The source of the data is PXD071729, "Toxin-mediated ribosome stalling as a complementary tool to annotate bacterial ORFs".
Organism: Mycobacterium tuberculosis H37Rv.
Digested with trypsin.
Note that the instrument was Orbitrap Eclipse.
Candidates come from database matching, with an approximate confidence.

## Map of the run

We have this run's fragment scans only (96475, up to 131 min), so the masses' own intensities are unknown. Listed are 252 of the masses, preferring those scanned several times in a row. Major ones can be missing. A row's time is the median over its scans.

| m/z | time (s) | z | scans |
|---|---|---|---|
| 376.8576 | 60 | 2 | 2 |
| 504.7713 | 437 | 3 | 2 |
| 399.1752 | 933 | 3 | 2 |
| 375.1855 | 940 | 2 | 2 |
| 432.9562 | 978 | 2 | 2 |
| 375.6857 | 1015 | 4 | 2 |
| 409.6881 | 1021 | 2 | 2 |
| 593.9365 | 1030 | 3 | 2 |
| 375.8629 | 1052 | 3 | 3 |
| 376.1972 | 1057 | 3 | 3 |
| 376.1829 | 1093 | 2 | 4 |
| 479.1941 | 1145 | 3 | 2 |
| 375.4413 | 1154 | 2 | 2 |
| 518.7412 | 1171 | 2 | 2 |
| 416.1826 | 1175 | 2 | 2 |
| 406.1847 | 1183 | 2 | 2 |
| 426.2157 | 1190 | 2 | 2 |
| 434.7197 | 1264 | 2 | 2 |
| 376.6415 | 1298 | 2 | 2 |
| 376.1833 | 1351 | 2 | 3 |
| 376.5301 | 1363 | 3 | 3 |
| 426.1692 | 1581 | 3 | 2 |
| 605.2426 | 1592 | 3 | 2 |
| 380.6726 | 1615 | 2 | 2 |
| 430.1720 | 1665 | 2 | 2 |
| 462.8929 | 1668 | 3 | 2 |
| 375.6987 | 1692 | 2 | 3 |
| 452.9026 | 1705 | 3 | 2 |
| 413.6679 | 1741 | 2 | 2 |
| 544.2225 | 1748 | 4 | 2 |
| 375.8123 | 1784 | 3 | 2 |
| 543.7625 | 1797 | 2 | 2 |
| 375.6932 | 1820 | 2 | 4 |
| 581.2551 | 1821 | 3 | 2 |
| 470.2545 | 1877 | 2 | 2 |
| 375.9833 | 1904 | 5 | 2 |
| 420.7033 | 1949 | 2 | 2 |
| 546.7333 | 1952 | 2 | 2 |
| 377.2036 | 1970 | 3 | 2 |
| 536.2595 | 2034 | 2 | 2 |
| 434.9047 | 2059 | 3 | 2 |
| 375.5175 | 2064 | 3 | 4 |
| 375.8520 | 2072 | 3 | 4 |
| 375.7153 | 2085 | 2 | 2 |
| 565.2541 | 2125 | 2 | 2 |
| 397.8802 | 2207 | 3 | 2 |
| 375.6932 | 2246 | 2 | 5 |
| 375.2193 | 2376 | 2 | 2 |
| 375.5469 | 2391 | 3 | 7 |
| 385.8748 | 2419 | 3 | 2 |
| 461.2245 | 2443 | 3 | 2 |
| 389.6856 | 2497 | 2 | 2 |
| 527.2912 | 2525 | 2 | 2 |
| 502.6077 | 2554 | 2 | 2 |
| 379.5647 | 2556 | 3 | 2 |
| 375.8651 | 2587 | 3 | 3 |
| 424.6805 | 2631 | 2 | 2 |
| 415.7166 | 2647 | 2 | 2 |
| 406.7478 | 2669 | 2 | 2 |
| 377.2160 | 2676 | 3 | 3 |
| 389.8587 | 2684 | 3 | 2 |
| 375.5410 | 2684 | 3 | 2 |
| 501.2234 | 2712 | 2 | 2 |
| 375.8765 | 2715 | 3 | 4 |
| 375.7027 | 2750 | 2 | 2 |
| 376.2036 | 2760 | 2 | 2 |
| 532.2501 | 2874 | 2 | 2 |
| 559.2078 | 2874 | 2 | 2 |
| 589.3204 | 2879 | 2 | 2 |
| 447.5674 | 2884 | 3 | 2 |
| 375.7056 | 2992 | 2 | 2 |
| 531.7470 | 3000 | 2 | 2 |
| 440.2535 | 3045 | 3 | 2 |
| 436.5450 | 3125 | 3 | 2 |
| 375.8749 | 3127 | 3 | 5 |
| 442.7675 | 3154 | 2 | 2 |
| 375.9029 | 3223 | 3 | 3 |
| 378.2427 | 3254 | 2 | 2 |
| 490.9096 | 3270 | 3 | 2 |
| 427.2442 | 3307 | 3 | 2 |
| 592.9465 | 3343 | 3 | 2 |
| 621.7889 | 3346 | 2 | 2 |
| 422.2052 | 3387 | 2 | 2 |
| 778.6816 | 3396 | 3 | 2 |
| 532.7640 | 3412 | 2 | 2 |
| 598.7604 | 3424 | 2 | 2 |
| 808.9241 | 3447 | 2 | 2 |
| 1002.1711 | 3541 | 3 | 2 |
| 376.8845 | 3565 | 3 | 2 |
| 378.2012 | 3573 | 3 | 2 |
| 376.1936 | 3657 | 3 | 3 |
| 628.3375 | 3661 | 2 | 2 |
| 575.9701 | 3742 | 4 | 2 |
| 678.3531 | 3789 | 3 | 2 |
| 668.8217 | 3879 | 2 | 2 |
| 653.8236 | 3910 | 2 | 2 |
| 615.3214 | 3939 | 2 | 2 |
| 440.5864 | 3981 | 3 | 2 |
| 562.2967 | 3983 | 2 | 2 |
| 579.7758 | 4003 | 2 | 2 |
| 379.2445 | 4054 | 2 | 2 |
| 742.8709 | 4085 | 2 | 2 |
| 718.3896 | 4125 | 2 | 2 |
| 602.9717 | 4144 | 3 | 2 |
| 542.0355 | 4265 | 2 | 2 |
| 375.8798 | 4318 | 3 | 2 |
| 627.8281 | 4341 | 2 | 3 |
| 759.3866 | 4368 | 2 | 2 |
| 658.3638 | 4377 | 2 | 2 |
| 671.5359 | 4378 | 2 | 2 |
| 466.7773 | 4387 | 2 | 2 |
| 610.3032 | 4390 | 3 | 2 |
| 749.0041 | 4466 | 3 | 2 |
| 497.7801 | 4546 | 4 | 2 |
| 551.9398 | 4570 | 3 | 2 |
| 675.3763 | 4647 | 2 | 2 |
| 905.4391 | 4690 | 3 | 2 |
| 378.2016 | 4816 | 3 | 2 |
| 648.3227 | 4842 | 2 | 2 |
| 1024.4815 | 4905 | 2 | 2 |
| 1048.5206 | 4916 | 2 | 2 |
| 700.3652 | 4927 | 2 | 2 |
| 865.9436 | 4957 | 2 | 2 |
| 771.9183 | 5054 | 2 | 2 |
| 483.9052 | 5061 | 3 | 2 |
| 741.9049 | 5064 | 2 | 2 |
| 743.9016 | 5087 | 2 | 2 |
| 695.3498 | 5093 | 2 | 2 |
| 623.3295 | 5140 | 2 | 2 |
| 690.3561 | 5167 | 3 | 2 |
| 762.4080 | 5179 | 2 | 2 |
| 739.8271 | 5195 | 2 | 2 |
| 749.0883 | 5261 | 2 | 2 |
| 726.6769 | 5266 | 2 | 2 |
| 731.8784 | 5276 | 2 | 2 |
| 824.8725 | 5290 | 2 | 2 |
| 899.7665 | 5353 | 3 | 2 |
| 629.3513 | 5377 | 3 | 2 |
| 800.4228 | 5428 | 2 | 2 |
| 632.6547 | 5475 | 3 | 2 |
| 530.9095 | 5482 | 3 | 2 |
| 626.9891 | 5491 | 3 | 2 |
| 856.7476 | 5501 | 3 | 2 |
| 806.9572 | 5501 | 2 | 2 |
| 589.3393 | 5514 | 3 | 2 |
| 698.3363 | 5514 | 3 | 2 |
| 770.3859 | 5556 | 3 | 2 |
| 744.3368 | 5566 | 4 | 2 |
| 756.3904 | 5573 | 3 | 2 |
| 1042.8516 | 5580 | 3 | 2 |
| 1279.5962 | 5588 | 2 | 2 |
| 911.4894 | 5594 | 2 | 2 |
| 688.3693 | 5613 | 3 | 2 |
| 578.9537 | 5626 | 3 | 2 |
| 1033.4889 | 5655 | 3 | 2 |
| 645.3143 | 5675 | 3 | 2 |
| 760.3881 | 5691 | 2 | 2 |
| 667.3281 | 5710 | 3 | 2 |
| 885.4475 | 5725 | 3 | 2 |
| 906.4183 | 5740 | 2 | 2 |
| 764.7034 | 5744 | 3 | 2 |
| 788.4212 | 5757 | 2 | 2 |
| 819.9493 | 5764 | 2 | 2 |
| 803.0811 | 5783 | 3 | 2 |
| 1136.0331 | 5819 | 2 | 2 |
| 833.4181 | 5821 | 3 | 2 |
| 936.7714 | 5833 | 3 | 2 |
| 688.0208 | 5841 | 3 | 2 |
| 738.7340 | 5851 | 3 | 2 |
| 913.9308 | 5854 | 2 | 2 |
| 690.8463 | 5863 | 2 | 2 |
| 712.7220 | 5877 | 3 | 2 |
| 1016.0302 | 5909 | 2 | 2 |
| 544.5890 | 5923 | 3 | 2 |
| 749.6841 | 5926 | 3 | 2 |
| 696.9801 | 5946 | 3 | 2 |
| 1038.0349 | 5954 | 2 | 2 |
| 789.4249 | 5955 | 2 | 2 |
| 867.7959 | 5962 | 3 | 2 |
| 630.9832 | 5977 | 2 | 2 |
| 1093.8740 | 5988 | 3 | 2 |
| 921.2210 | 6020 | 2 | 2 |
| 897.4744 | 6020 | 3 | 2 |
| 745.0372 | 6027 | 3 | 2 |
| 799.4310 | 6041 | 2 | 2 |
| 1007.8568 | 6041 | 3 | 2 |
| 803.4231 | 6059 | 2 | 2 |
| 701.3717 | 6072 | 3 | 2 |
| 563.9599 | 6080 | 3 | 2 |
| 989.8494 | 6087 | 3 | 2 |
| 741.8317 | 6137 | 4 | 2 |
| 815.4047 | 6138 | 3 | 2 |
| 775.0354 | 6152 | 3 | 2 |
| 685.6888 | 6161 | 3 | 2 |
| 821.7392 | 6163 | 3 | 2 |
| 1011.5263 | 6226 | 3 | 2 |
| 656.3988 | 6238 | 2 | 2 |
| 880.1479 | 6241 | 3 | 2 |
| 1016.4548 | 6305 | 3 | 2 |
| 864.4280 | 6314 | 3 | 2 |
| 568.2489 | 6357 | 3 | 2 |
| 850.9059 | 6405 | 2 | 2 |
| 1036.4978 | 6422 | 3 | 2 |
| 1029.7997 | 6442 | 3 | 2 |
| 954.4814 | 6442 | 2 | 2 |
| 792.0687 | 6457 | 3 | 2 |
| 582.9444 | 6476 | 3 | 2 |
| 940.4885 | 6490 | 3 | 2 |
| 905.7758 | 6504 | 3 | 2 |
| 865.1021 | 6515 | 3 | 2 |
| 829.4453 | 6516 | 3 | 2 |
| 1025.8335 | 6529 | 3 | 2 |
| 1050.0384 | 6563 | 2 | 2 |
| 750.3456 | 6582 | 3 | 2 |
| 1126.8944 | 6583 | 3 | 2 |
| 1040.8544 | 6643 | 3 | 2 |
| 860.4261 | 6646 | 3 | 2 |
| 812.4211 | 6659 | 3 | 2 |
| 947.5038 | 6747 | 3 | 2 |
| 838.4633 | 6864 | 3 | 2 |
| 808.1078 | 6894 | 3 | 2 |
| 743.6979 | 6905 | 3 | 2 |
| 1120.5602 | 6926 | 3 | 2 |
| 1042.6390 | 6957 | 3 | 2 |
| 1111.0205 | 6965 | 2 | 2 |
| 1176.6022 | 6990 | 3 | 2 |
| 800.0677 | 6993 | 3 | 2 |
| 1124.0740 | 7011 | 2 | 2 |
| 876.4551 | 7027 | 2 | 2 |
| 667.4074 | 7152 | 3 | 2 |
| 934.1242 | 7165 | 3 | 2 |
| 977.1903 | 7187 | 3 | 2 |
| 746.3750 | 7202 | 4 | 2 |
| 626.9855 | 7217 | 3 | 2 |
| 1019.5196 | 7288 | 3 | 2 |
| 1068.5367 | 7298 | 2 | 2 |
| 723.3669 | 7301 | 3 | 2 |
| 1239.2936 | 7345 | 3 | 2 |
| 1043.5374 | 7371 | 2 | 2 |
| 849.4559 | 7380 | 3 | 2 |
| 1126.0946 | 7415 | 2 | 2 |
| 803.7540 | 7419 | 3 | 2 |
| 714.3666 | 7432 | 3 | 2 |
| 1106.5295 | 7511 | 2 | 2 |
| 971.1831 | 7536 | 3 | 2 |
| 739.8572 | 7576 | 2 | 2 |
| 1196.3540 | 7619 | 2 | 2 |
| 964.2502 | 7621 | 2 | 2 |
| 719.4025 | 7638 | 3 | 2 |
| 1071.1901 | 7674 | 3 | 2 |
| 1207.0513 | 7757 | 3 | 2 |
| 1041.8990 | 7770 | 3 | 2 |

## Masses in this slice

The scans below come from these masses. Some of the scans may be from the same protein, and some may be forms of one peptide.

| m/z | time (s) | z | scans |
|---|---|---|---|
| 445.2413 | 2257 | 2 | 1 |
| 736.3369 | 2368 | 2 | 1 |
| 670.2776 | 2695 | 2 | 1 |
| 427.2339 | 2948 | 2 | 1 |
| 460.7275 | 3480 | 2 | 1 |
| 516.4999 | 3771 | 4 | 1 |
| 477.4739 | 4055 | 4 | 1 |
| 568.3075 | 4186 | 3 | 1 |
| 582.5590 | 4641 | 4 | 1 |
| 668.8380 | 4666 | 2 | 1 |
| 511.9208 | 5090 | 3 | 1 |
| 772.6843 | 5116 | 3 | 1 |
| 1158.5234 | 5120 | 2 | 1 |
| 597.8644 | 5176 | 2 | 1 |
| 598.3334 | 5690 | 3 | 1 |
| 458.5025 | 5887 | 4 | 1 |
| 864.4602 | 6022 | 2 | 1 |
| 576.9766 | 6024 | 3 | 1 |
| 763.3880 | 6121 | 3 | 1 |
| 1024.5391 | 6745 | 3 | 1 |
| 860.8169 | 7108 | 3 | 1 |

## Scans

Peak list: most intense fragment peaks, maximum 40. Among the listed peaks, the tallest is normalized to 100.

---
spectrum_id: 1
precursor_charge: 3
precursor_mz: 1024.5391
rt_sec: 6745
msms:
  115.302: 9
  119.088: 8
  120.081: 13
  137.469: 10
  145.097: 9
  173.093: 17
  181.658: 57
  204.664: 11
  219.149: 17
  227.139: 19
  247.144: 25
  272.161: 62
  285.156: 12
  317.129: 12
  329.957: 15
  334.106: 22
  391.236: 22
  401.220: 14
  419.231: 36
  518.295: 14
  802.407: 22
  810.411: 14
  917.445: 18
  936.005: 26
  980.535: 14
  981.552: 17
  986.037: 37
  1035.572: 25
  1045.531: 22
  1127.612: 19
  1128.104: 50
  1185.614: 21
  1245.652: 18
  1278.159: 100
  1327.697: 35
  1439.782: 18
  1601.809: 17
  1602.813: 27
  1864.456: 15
Proposed sequence: TAVFVGQDGQVVGVLAVADTVKDDAADVVGR
Assignment confidence: 0.90
Ion assignments: 120.081 = Imm-F, 145.097 = a2, 173.093 = b2, 272.161 = b3, 285.156 = int(VGQ), 391.236 = a4, 401.220 = b4-H2O, 419.231 = b4, 518.295 = b5, 802.407 = y8, 917.445 = y9, 936.005 = y19²⁺, 1045.531 = y10, 1127.612 = y23²⁺, 1128.104 = y23²⁺ M+1, 1245.652 = y12, 1601.809 = y16, 1602.813 = y16 M+1

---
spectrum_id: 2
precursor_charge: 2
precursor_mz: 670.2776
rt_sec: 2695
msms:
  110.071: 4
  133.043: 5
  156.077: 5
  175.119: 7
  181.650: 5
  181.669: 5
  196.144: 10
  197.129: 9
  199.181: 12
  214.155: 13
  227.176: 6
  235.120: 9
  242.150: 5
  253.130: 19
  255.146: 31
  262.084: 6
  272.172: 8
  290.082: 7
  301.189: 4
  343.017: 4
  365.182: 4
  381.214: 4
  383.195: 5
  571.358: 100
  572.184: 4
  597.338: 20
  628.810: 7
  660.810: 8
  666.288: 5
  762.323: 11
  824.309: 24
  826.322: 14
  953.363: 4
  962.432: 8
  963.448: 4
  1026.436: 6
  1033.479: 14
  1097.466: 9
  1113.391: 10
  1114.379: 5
Proposed sequence: ILC[+57.0215]EPDDDEPH
Assignment confidence: 0.99
Ion assignments: 110.071 = Imm-H, 133.043 = Imm-C(cam), 156.077 = y1, 199.181 = a2, 227.176 = b2, 235.120 = y2-H2O, 253.130 = y2, 824.309 = y7, 953.363 = y8, 1113.391 = y9

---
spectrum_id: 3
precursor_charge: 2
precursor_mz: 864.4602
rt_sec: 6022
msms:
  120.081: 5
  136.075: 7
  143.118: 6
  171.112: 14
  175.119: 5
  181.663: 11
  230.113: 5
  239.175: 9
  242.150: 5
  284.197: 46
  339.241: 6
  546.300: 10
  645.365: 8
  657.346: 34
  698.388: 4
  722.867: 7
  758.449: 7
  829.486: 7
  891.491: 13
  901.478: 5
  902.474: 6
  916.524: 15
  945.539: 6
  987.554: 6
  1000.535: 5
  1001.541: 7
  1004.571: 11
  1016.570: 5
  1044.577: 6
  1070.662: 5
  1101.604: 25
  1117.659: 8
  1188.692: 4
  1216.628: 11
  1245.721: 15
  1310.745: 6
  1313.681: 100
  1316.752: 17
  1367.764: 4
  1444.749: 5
Proposed sequence: VALMPDGGASALVAAATGR
Assignment confidence: 0.99
Ion assignments: 143.118 = a2, 171.112 = b2, 175.119 = y1, 230.113 = int(ASA), 242.150 = int(VAA), 284.197 = b3, 546.300 = y6, 645.365 = y7, 657.346 = y15²⁺, 722.867 = y16²⁺, 758.449 = y8, 829.486 = y9, 916.524 = y10, 987.554 = y11, 1044.577 = y12, 1101.604 = y13, 1216.628 = y14, 1313.681 = y15

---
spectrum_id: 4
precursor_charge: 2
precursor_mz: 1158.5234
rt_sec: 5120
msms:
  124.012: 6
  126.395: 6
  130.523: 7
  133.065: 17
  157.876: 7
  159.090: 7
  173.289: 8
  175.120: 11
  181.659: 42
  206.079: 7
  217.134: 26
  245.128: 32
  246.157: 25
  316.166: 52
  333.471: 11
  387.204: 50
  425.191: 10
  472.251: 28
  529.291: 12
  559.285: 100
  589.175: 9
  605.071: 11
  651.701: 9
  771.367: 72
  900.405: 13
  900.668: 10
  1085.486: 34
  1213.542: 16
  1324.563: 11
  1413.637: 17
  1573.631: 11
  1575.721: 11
Proposed sequence: VAPFAAWC[+57.0215]AEQGQEPDSPEAR
Assignment confidence: 0.99
Ion assignments: 159.090 = Imm-W, 175.120 = y1, 217.134 = int(PF-CO), 245.128 = int(PF), 246.157 = y2, 316.166 = int(APF), 387.204 = int(APFA), 472.251 = y4, 559.285 = y5, 771.367 = y7, 900.405 = y8, 1085.486 = y10, 1213.542 = y11, 1324.563 = y12-H2O, 1413.637 = y13

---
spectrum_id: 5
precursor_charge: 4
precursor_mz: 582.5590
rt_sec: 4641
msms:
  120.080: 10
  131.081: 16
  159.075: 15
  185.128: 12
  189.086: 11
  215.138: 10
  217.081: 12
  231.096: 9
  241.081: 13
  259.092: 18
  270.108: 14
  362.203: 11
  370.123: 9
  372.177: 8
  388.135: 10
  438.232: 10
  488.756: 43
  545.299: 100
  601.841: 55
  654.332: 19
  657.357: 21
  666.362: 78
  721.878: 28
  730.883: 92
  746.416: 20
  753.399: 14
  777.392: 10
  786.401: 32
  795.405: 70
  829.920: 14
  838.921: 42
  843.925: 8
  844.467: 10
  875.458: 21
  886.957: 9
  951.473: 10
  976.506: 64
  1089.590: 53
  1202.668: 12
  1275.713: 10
Proposed sequence: LAAAVESGSEHPIGAAIVAAAHER
Assignment confidence: 0.90
Ion assignments: 185.128 = b2, 654.332 = y6, 753.399 = y7, 786.401 = b9, 886.957 = y18²⁺, 951.473 = y19²⁺, 1275.713 = y13
Probable second peptide in the scan: ASEEEILTEIRDSQK [z=3] - 159.075 = b2, 362.203 = y3, 746.416 = y6, 875.458 = y7, 976.506 = y8, 1089.590 = y9, 1202.668 = y10

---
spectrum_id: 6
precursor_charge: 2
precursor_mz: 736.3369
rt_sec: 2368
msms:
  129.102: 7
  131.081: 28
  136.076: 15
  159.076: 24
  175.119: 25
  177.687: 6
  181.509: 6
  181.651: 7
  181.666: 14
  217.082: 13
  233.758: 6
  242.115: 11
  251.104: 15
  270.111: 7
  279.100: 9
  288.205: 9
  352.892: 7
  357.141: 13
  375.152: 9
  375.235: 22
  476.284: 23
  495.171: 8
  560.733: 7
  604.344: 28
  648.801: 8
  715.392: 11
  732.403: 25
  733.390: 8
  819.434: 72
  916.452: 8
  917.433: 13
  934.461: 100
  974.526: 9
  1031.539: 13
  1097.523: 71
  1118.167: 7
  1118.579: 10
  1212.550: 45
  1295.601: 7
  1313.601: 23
Proposed sequence: SATDYDSQQTSLR
Assignment confidence: 0.99
Ion assignments: 131.081 = a2, 136.076 = Imm-Y, 159.076 = b2, 175.119 = y1, 217.082 = int(TD), 242.115 = b3-H2O, 251.104 = int(DY-CO), 279.100 = int(DY), 288.205 = y2, 357.141 = b4-H2O, 375.152 = b4, 375.235 = y3, 476.284 = y4, 495.171 = int(TDYD), 604.344 = y5, 732.403 = y6, 819.434 = y7, 916.452 = y8-H2O, 917.433 = y8-NH3, 934.461 = y8, 1097.523 = y9, 1212.550 = y10, 1295.601 = y11-H2O, 1313.601 = y11

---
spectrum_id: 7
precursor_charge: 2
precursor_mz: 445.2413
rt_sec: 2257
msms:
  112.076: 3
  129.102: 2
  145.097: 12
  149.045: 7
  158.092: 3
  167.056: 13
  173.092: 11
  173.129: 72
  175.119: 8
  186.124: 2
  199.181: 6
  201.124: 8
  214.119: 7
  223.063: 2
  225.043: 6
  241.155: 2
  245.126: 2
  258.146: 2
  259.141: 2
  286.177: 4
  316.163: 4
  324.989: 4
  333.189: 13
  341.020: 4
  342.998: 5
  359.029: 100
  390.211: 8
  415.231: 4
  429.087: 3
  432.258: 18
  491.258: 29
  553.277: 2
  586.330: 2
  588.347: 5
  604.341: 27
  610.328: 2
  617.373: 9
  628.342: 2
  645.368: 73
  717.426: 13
Proposed sequence: LTPSTNTR
Assignment confidence: 0.55
Close rivals: VDAVTAASR [0.15]
The evidence is split between these peptides.
Ion assignments (top candidate): 158.092 = y1-NH3, 175.119 = y1, 259.141 = y2-NH3, 390.211 = y3, 491.258 = y4
Probable second peptide in the scan: TAIITGASR [z=2] - 173.092 = b2, 286.177 = b3, 333.189 = y3, 604.341 = y6, 717.426 = y7

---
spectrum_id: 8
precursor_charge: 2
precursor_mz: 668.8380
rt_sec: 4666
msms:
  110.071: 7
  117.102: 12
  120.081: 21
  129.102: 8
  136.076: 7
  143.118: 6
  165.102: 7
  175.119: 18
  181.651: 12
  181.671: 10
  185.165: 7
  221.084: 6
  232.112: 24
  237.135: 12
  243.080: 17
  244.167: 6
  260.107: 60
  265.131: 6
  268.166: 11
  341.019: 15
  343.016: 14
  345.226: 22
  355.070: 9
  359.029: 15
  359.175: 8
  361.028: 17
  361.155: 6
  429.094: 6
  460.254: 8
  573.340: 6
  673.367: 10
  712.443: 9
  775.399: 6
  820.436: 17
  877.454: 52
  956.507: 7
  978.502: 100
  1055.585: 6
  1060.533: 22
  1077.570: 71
Proposed sequence: VC[+57.0215]VTGFNVDAVR
Assignment confidence: 0.99
Ion assignments: 120.081 = Imm-F, 175.119 = y1, 232.112 = a2, 260.107 = b2, 345.226 = y3, 359.175 = b3, 361.155 = int(C[+57.0215]VT), 460.254 = y4, 673.367 = y6, 820.436 = y7, 877.454 = y8, 978.502 = y9, 1060.533 = y10-NH3, 1077.570 = y10

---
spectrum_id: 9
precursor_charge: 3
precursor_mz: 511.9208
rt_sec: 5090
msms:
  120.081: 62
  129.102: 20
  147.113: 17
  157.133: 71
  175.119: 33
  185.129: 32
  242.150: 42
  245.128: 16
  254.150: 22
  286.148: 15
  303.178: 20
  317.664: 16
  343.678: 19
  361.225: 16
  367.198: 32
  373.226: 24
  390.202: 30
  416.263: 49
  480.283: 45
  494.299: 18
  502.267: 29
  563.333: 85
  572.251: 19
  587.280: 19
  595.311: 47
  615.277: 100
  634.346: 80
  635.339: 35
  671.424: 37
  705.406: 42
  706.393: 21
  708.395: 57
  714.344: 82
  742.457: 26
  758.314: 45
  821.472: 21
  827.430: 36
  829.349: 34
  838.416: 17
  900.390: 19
Proposed sequence: THDFAEGAAAFLQR
Assignment confidence: 0.99
Ion assignments: 120.081 = Imm-F, 175.119 = y1, 286.148 = y2-NH3, 303.178 = y2, 416.263 = y3, 563.333 = y4, 572.251 = b5, 705.406 = y6, 758.314 = b7, 829.349 = b8, 900.390 = b9

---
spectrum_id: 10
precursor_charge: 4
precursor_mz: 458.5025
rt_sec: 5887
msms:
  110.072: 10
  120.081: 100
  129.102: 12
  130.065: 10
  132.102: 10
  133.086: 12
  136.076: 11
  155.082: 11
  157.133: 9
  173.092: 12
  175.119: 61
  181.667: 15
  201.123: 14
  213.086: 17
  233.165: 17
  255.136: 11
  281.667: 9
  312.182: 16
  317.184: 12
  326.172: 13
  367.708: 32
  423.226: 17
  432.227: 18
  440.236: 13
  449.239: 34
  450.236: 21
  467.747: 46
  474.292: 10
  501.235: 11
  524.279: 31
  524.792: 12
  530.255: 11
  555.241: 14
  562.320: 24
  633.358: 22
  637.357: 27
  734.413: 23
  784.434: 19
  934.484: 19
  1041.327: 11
Proposed sequence: TPLPDLFIAETALHHR
Assignment confidence: 0.99
Ion assignments: 110.072 = Imm-H, 120.081 = Imm-F, 155.082 = int(TA-H2O), 173.092 = int(TA), 175.119 = y1, 213.086 = int(PD), 281.667 = y4²⁺, 312.182 = y2, 317.184 = y5²⁺, 326.172 = int(LPD), 367.708 = y6²⁺, 423.226 = y7-H2O²⁺, 432.227 = y7²⁺, 449.239 = y3, 467.747 = y8²⁺, 524.279 = b5, 562.320 = y4, 633.358 = y5, 637.357 = b6, 734.413 = y6, 784.434 = b7, 934.484 = y8

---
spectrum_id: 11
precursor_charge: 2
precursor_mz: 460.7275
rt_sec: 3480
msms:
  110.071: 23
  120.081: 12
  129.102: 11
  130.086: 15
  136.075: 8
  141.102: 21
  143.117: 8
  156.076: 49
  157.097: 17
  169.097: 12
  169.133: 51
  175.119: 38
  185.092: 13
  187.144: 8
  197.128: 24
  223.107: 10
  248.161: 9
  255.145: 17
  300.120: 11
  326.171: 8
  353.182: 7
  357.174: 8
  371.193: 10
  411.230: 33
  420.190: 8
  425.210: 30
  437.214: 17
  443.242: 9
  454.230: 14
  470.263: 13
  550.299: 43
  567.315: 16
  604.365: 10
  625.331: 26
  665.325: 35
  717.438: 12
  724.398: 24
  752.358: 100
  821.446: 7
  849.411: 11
Proposed sequence: APSDIFDR
Assignment confidence: 0.99
Ion assignments: 120.081 = Imm-F, 141.102 = a2, 157.097 = int(PS-CO), 169.097 = b2, 175.119 = y1, 185.092 = int(PS), 300.120 = int(PSD), 420.190 = y3-NH3, 425.210 = y7²⁺, 437.214 = y3, 550.299 = y4, 665.325 = y5, 752.358 = y6, 849.411 = y7

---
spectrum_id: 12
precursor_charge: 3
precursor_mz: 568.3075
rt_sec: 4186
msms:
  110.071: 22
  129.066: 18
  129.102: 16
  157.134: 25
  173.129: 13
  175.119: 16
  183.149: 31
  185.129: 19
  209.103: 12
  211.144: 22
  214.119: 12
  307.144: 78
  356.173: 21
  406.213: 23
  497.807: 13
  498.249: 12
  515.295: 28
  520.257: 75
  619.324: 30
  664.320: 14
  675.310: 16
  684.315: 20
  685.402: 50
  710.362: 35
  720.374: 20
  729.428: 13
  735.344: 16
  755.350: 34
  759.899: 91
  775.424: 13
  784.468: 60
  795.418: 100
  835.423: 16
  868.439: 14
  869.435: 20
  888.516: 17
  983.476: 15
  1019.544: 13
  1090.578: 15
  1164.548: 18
Proposed sequence: IAVVRPGFQAC[+57.0215]ELSR
Assignment confidence: 0.99
Ion assignments: 157.134 = a2, 175.119 = y1, 185.129 = b2, 710.362 = y12²⁺, 735.344 = y6, 759.899 = y13²⁺, 795.418 = y14²⁺, 1164.548 = y10
Probable second peptide in the scan: GAEAFHAALNTVNVC[+57.0215]K [z=3] - 129.066 = b2, 307.144 = y2, 406.213 = y3, 520.257 = y4, 619.324 = y5, 684.315 = b7, 720.374 = y6, 755.350 = b8, 868.439 = b9

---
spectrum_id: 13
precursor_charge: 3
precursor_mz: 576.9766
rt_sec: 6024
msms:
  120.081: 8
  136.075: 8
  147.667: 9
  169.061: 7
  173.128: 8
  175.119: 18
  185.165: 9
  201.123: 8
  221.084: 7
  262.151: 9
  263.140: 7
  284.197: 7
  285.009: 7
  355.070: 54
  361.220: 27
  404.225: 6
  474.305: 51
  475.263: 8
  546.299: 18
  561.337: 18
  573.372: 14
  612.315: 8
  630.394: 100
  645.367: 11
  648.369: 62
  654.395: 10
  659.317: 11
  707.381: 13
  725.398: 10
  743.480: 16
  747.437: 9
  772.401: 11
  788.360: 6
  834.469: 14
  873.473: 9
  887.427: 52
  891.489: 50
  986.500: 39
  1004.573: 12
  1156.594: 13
Proposed sequence: VALMPDGGASALVAAATGR at M+1
Assignment confidence: 0.90
Ion assignments: 175.119 = y1, 284.197 = b3, 404.225 = y4, 475.263 = y5, 546.299 = y6, 645.367 = y7

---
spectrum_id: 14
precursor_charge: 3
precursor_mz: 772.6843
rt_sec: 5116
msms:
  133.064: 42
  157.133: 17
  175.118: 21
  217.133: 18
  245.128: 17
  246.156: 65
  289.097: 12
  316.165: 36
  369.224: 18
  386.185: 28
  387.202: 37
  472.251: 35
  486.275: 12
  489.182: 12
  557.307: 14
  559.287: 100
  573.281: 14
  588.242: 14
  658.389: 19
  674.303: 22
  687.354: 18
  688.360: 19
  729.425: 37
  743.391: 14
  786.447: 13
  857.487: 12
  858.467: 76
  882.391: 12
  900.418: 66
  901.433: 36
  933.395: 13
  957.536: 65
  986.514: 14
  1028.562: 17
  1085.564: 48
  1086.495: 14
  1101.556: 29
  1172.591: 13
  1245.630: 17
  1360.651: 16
The same neutral mass as scan 4, in a different charge state and at about the same time. Shared peaks include scan 4's y1, y2, y4, y5 and y8.
Proposed sequence: VAPFAAWC[+57.0215]AEQGQEPDSPEAR
Assignment confidence: 0.99
Ion assignments: 175.118 = y1, 246.156 = y2, 316.165 = int(APF), 386.185 = y7²⁺, 387.202 = int(APFA), 472.251 = y4, 486.275 = b5, 557.307 = b6, 559.287 = y5, 573.281 = int(PFAAW), 674.303 = y6, 743.391 = b7, 882.391 = y8-H2O, 900.418 = y8
Probable second peptide in the scan: ALDC[+57.0215]GAVEAVVVDAR [z=2] - 588.242 = b6, 658.389 = y6, 729.425 = y7, 858.467 = y8, 957.536 = y9, 1245.630 = y12, 1360.651 = y13

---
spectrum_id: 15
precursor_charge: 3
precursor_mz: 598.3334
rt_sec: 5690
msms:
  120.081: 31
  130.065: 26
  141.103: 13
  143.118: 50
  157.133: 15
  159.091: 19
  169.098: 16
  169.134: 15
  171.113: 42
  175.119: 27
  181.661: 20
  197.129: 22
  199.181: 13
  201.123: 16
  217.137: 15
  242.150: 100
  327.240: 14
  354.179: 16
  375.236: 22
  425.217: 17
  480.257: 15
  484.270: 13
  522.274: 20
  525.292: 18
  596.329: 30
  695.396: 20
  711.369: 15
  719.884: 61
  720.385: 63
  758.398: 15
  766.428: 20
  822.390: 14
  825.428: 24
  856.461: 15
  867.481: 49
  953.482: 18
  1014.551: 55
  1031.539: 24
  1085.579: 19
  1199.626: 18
Proposed sequence: GLAIPAANAFTAVAGHGVR
Assignment confidence: 0.99
Ion assignments: 120.081 = Imm-F, 141.103 = int(PA-CO), 143.118 = a2, 169.098 = int(PA), 171.113 = b2, 175.119 = y1, 242.150 = b3, 354.179 = int(PAAN), 425.217 = int(PAANA), 525.292 = y5, 596.329 = y6, 695.396 = y7, 711.369 = y15-NH3²⁺, 719.884 = y15²⁺, 720.385 = y15²⁺ M+1, 766.428 = y8, 867.481 = y9, 1014.551 = y10, 1085.579 = y11, 1199.626 = y12

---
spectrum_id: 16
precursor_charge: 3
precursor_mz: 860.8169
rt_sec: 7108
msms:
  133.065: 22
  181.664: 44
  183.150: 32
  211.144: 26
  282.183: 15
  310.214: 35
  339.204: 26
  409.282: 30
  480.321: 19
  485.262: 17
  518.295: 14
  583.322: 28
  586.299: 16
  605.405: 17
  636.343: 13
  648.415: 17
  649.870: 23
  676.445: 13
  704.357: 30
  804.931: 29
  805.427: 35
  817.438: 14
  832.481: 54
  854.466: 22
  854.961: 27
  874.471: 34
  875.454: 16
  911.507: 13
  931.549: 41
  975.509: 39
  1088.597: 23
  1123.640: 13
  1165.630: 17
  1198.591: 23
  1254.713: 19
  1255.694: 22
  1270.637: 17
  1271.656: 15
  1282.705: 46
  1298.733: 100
Proposed sequence: INRPSSLNSLTVPILTGIADTLER
Assignment confidence: 0.90
Ion assignments: 310.214 = int(VPI), 485.262 = b9²⁺, 518.295 = y4, 583.322 = b11-H2O²⁺, 649.870 = y12²⁺, 704.357 = y6, 817.438 = y7, 874.471 = y8, 975.509 = y9, 1088.597 = y10, 1165.630 = b11-H2O, 1254.713 = a12, 1282.705 = b12, 1298.733 = y12

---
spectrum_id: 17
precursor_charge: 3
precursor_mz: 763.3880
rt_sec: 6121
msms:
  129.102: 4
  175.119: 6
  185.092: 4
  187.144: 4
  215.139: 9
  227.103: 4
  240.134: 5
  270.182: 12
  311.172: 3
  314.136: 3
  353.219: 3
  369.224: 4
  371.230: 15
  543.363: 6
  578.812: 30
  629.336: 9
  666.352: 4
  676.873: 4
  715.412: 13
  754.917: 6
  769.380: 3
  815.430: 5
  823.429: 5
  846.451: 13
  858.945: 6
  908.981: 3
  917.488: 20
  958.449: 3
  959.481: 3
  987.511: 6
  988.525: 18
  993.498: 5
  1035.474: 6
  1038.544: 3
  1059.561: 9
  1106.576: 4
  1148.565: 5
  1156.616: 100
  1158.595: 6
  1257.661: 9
Proposed sequence: unassigned
Some peaks fit a peptide that may have been co-isolated: GVLTPAAAMGDALLAR [z=2] - 175.119 = y1, 270.182 = b3, 371.230 = b4, 543.363 = y5, 715.412 = y7, 846.451 = y8, 917.488 = y9, 988.525 = y10, 1059.561 = y11, 1156.616 = y12, 1257.661 = y13

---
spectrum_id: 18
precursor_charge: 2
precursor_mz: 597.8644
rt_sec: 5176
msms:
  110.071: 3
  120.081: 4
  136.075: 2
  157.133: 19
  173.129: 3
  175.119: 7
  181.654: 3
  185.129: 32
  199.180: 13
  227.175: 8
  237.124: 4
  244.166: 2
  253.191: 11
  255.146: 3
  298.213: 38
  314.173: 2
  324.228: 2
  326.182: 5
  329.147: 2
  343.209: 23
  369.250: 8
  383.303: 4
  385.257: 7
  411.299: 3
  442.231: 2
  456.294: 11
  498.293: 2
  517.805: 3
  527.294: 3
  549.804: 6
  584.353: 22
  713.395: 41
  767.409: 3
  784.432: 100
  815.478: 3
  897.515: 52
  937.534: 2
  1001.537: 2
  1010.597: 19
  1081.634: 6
Proposed sequence: LALLAEQLPAR
Assignment confidence: 0.99
Ion assignments: 157.133 = a2, 175.119 = y1, 185.129 = b2, 199.180 = int(LL-CO), 227.175 = int(LL), 298.213 = b3, 314.173 = int(LAE), 326.182 = y3-NH3, 329.147 = int(AEQ), 343.209 = y3, 369.250 = int(ALLA), 383.303 = a4, 411.299 = b4, 442.231 = int(LAEQ), 456.294 = y4, 584.353 = y5, 713.395 = y6, 767.409 = y7-NH3, 784.432 = y7, 897.515 = y8, 1010.597 = y9, 1081.634 = y10

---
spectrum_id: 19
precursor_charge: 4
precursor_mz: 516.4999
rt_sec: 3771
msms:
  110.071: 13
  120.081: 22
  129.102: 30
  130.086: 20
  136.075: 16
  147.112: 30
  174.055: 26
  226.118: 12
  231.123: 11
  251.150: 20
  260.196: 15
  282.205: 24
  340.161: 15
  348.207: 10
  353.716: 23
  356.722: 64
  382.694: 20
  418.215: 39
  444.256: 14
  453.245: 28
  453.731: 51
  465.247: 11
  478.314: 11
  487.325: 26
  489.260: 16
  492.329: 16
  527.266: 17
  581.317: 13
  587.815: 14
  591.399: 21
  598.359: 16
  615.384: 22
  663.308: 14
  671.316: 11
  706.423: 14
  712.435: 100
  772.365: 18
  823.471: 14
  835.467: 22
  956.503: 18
Proposed sequence: RVAGHDQAAFAEFYDHTK
Assignment confidence: 0.90
Ion assignments: 110.071 = Imm-H, 120.081 = b2-NH3²⁺, 129.102 = y1-H2O, 130.086 = y1-NH3, 136.075 = Imm-Y, 147.112 = y1, 382.694 = b7²⁺, 418.215 = b8²⁺, 453.731 = b9²⁺, 527.266 = b10²⁺, 663.308 = y5
Probable second peptide in the scan: LKHLVDEPQNLIK [z=3] - 260.196 = y2, 487.325 = y4, 492.329 = b4, 591.399 = b5, 615.384 = y5, 706.423 = b6, 712.435 = y6, 835.467 = b7, 956.503 = y8

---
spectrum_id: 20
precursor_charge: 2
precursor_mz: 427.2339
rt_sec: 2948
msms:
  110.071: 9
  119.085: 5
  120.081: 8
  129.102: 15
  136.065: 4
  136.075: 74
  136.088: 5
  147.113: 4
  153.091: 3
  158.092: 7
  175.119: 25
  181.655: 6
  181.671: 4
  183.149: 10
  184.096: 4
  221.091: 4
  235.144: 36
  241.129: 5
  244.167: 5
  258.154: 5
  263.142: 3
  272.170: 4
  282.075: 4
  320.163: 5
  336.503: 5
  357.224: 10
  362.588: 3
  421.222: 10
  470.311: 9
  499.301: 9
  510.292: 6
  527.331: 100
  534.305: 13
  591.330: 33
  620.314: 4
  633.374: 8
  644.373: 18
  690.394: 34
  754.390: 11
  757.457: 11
Proposed sequence: VYGLVM[+15.9949]R
Assignment confidence: 0.99
Ion assignments: 136.075 = Imm-Y, 158.092 = y1-NH3, 175.119 = y1, 221.091 = int(YG), 235.144 = a2, 258.154 = y2-CH4SO, 263.142 = b2, 320.163 = b3, 357.224 = y3-CH4SO, 421.222 = y3, 470.311 = y4-CH4SO, 527.331 = y5-CH4SO, 534.305 = y4, 591.330 = y5, 690.394 = y6-CH4SO, 754.390 = y6

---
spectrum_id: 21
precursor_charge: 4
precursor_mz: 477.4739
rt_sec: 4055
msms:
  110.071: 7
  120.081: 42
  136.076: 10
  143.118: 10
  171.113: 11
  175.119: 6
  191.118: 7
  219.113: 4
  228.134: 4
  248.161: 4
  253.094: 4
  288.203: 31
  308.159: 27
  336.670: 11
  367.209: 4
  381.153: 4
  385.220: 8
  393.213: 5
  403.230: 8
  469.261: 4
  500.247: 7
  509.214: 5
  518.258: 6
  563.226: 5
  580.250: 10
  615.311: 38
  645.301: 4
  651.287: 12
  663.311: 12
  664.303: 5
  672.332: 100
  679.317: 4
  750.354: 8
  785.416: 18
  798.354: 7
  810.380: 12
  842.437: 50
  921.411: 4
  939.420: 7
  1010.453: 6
Proposed sequence: VAGHDQAAFAEFYDHTK
Assignment confidence: 0.99
Ion assignments: 110.071 = Imm-H, 120.081 = Imm-F, 136.076 = Imm-Y, 143.118 = a2, 171.113 = b2, 228.134 = b3, 248.161 = y2, 367.209 = y3-H2O, 381.153 = int(HDQ), 385.220 = y3, 500.247 = y4, 563.226 = int(FYDH), 645.301 = y5-H2O, 663.311 = y5, 679.317 = b7, 750.354 = b8, 810.380 = y6, 921.411 = y7-H2O, 939.420 = y7, 1010.453 = y8
Probable second peptide in the scan: LGLGPDDLR [z=2] - 175.119 = y1, 288.203 = y2, 403.230 = y3, 518.258 = y4, 615.311 = y5, 672.332 = y6, 785.416 = y7, 842.437 = y8

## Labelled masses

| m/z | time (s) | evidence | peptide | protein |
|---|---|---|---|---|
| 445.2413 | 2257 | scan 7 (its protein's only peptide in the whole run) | LTPSTNTR (uncertain) | Uncharacterized protein (A0A916LAX5), if the peptide is right (rests on one peptide) |
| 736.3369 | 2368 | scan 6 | SATDYDSQQTSLR | vapC17 |
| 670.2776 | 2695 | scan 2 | ILC[+57.0215]EPDDDEPH | Rv1945 |
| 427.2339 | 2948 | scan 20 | VYGLVM[+15.9949]R | sigK |
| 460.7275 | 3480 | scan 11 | APSDIFDR | vapC17 |
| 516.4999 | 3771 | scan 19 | RVAGHDQAAFAEFYDHTK | sigK |
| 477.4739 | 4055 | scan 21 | VAGHDQAAFAEFYDHTK | sigK |
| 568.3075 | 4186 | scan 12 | IAVVRPGFQAC[+57.0215]ELSR | vapC17 |
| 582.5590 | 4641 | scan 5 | LAAAVESGSEHPIGAAIVAAAHER | ctpV |
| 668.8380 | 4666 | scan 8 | VC[+57.0215]VTGFNVDAVR | ctpV |
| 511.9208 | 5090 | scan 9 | THDFAEGAAAFLQR | echA11 |
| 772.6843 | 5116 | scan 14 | VAPFAAWC[+57.0215]AEQGQEPDSPEAR | Conserved protein (P95270) |
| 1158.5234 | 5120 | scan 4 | VAPFAAWC[+57.0215]AEQGQEPDSPEAR | Conserved protein (P95270) |
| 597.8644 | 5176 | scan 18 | LALLAEQLPAR | echA11 |
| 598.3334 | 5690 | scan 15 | GLAIPAANAFTAVAGHGVR | ctpV |
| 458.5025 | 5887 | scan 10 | TPLPDLFIAETALHHR | vapC17 |
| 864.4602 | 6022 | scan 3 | VALMPDGGASALVAAATGR | echA11 |
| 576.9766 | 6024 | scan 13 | VALMPDGGASALVAAATGR at M+1 | echA11 |
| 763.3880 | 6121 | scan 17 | unknown | - |
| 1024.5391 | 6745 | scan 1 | TAVFVGQDGQVVGVLAVADTVKDDAADVVGR | ctpV |
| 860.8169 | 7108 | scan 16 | INRPSSLNSLTVPILTGIADTLER | echA11 |

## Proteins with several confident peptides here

- Scans 1, 5, 8 and 15: 4 peptides of Probable copper-exporting P-type ATPase V (ctpV, P9WPS3). These scans cover residues 3-14, 489-531 and 571-601 of its 770 residues.
- Scans 3, 9, 13, 16 and 18: 4 peptides of Probable enoyl-CoA hydratase EchA11 (Enoyl hydrase) (Unsaturated acyl-CoA hydratase) (Crotonase) (echA11, O06541). These scans cover residues 28-51, 145-163, 169-179 and 247-260 of its 268 residues.
- Scans 6, 10, 11 and 12: 4 peptides of Ribonuclease VapC17 (vapC17, P9WF95). These scans cover residues 45-57, 64-71, 89-104 and 117-131 of its 133 residues.
- Scans 19, 20 and 21: 3 peptides of ECF RNA polymerase sigma factor SigK (sigK, P9WGH7). These scans cover residues 17-34 and 37-43 of its 187 residues.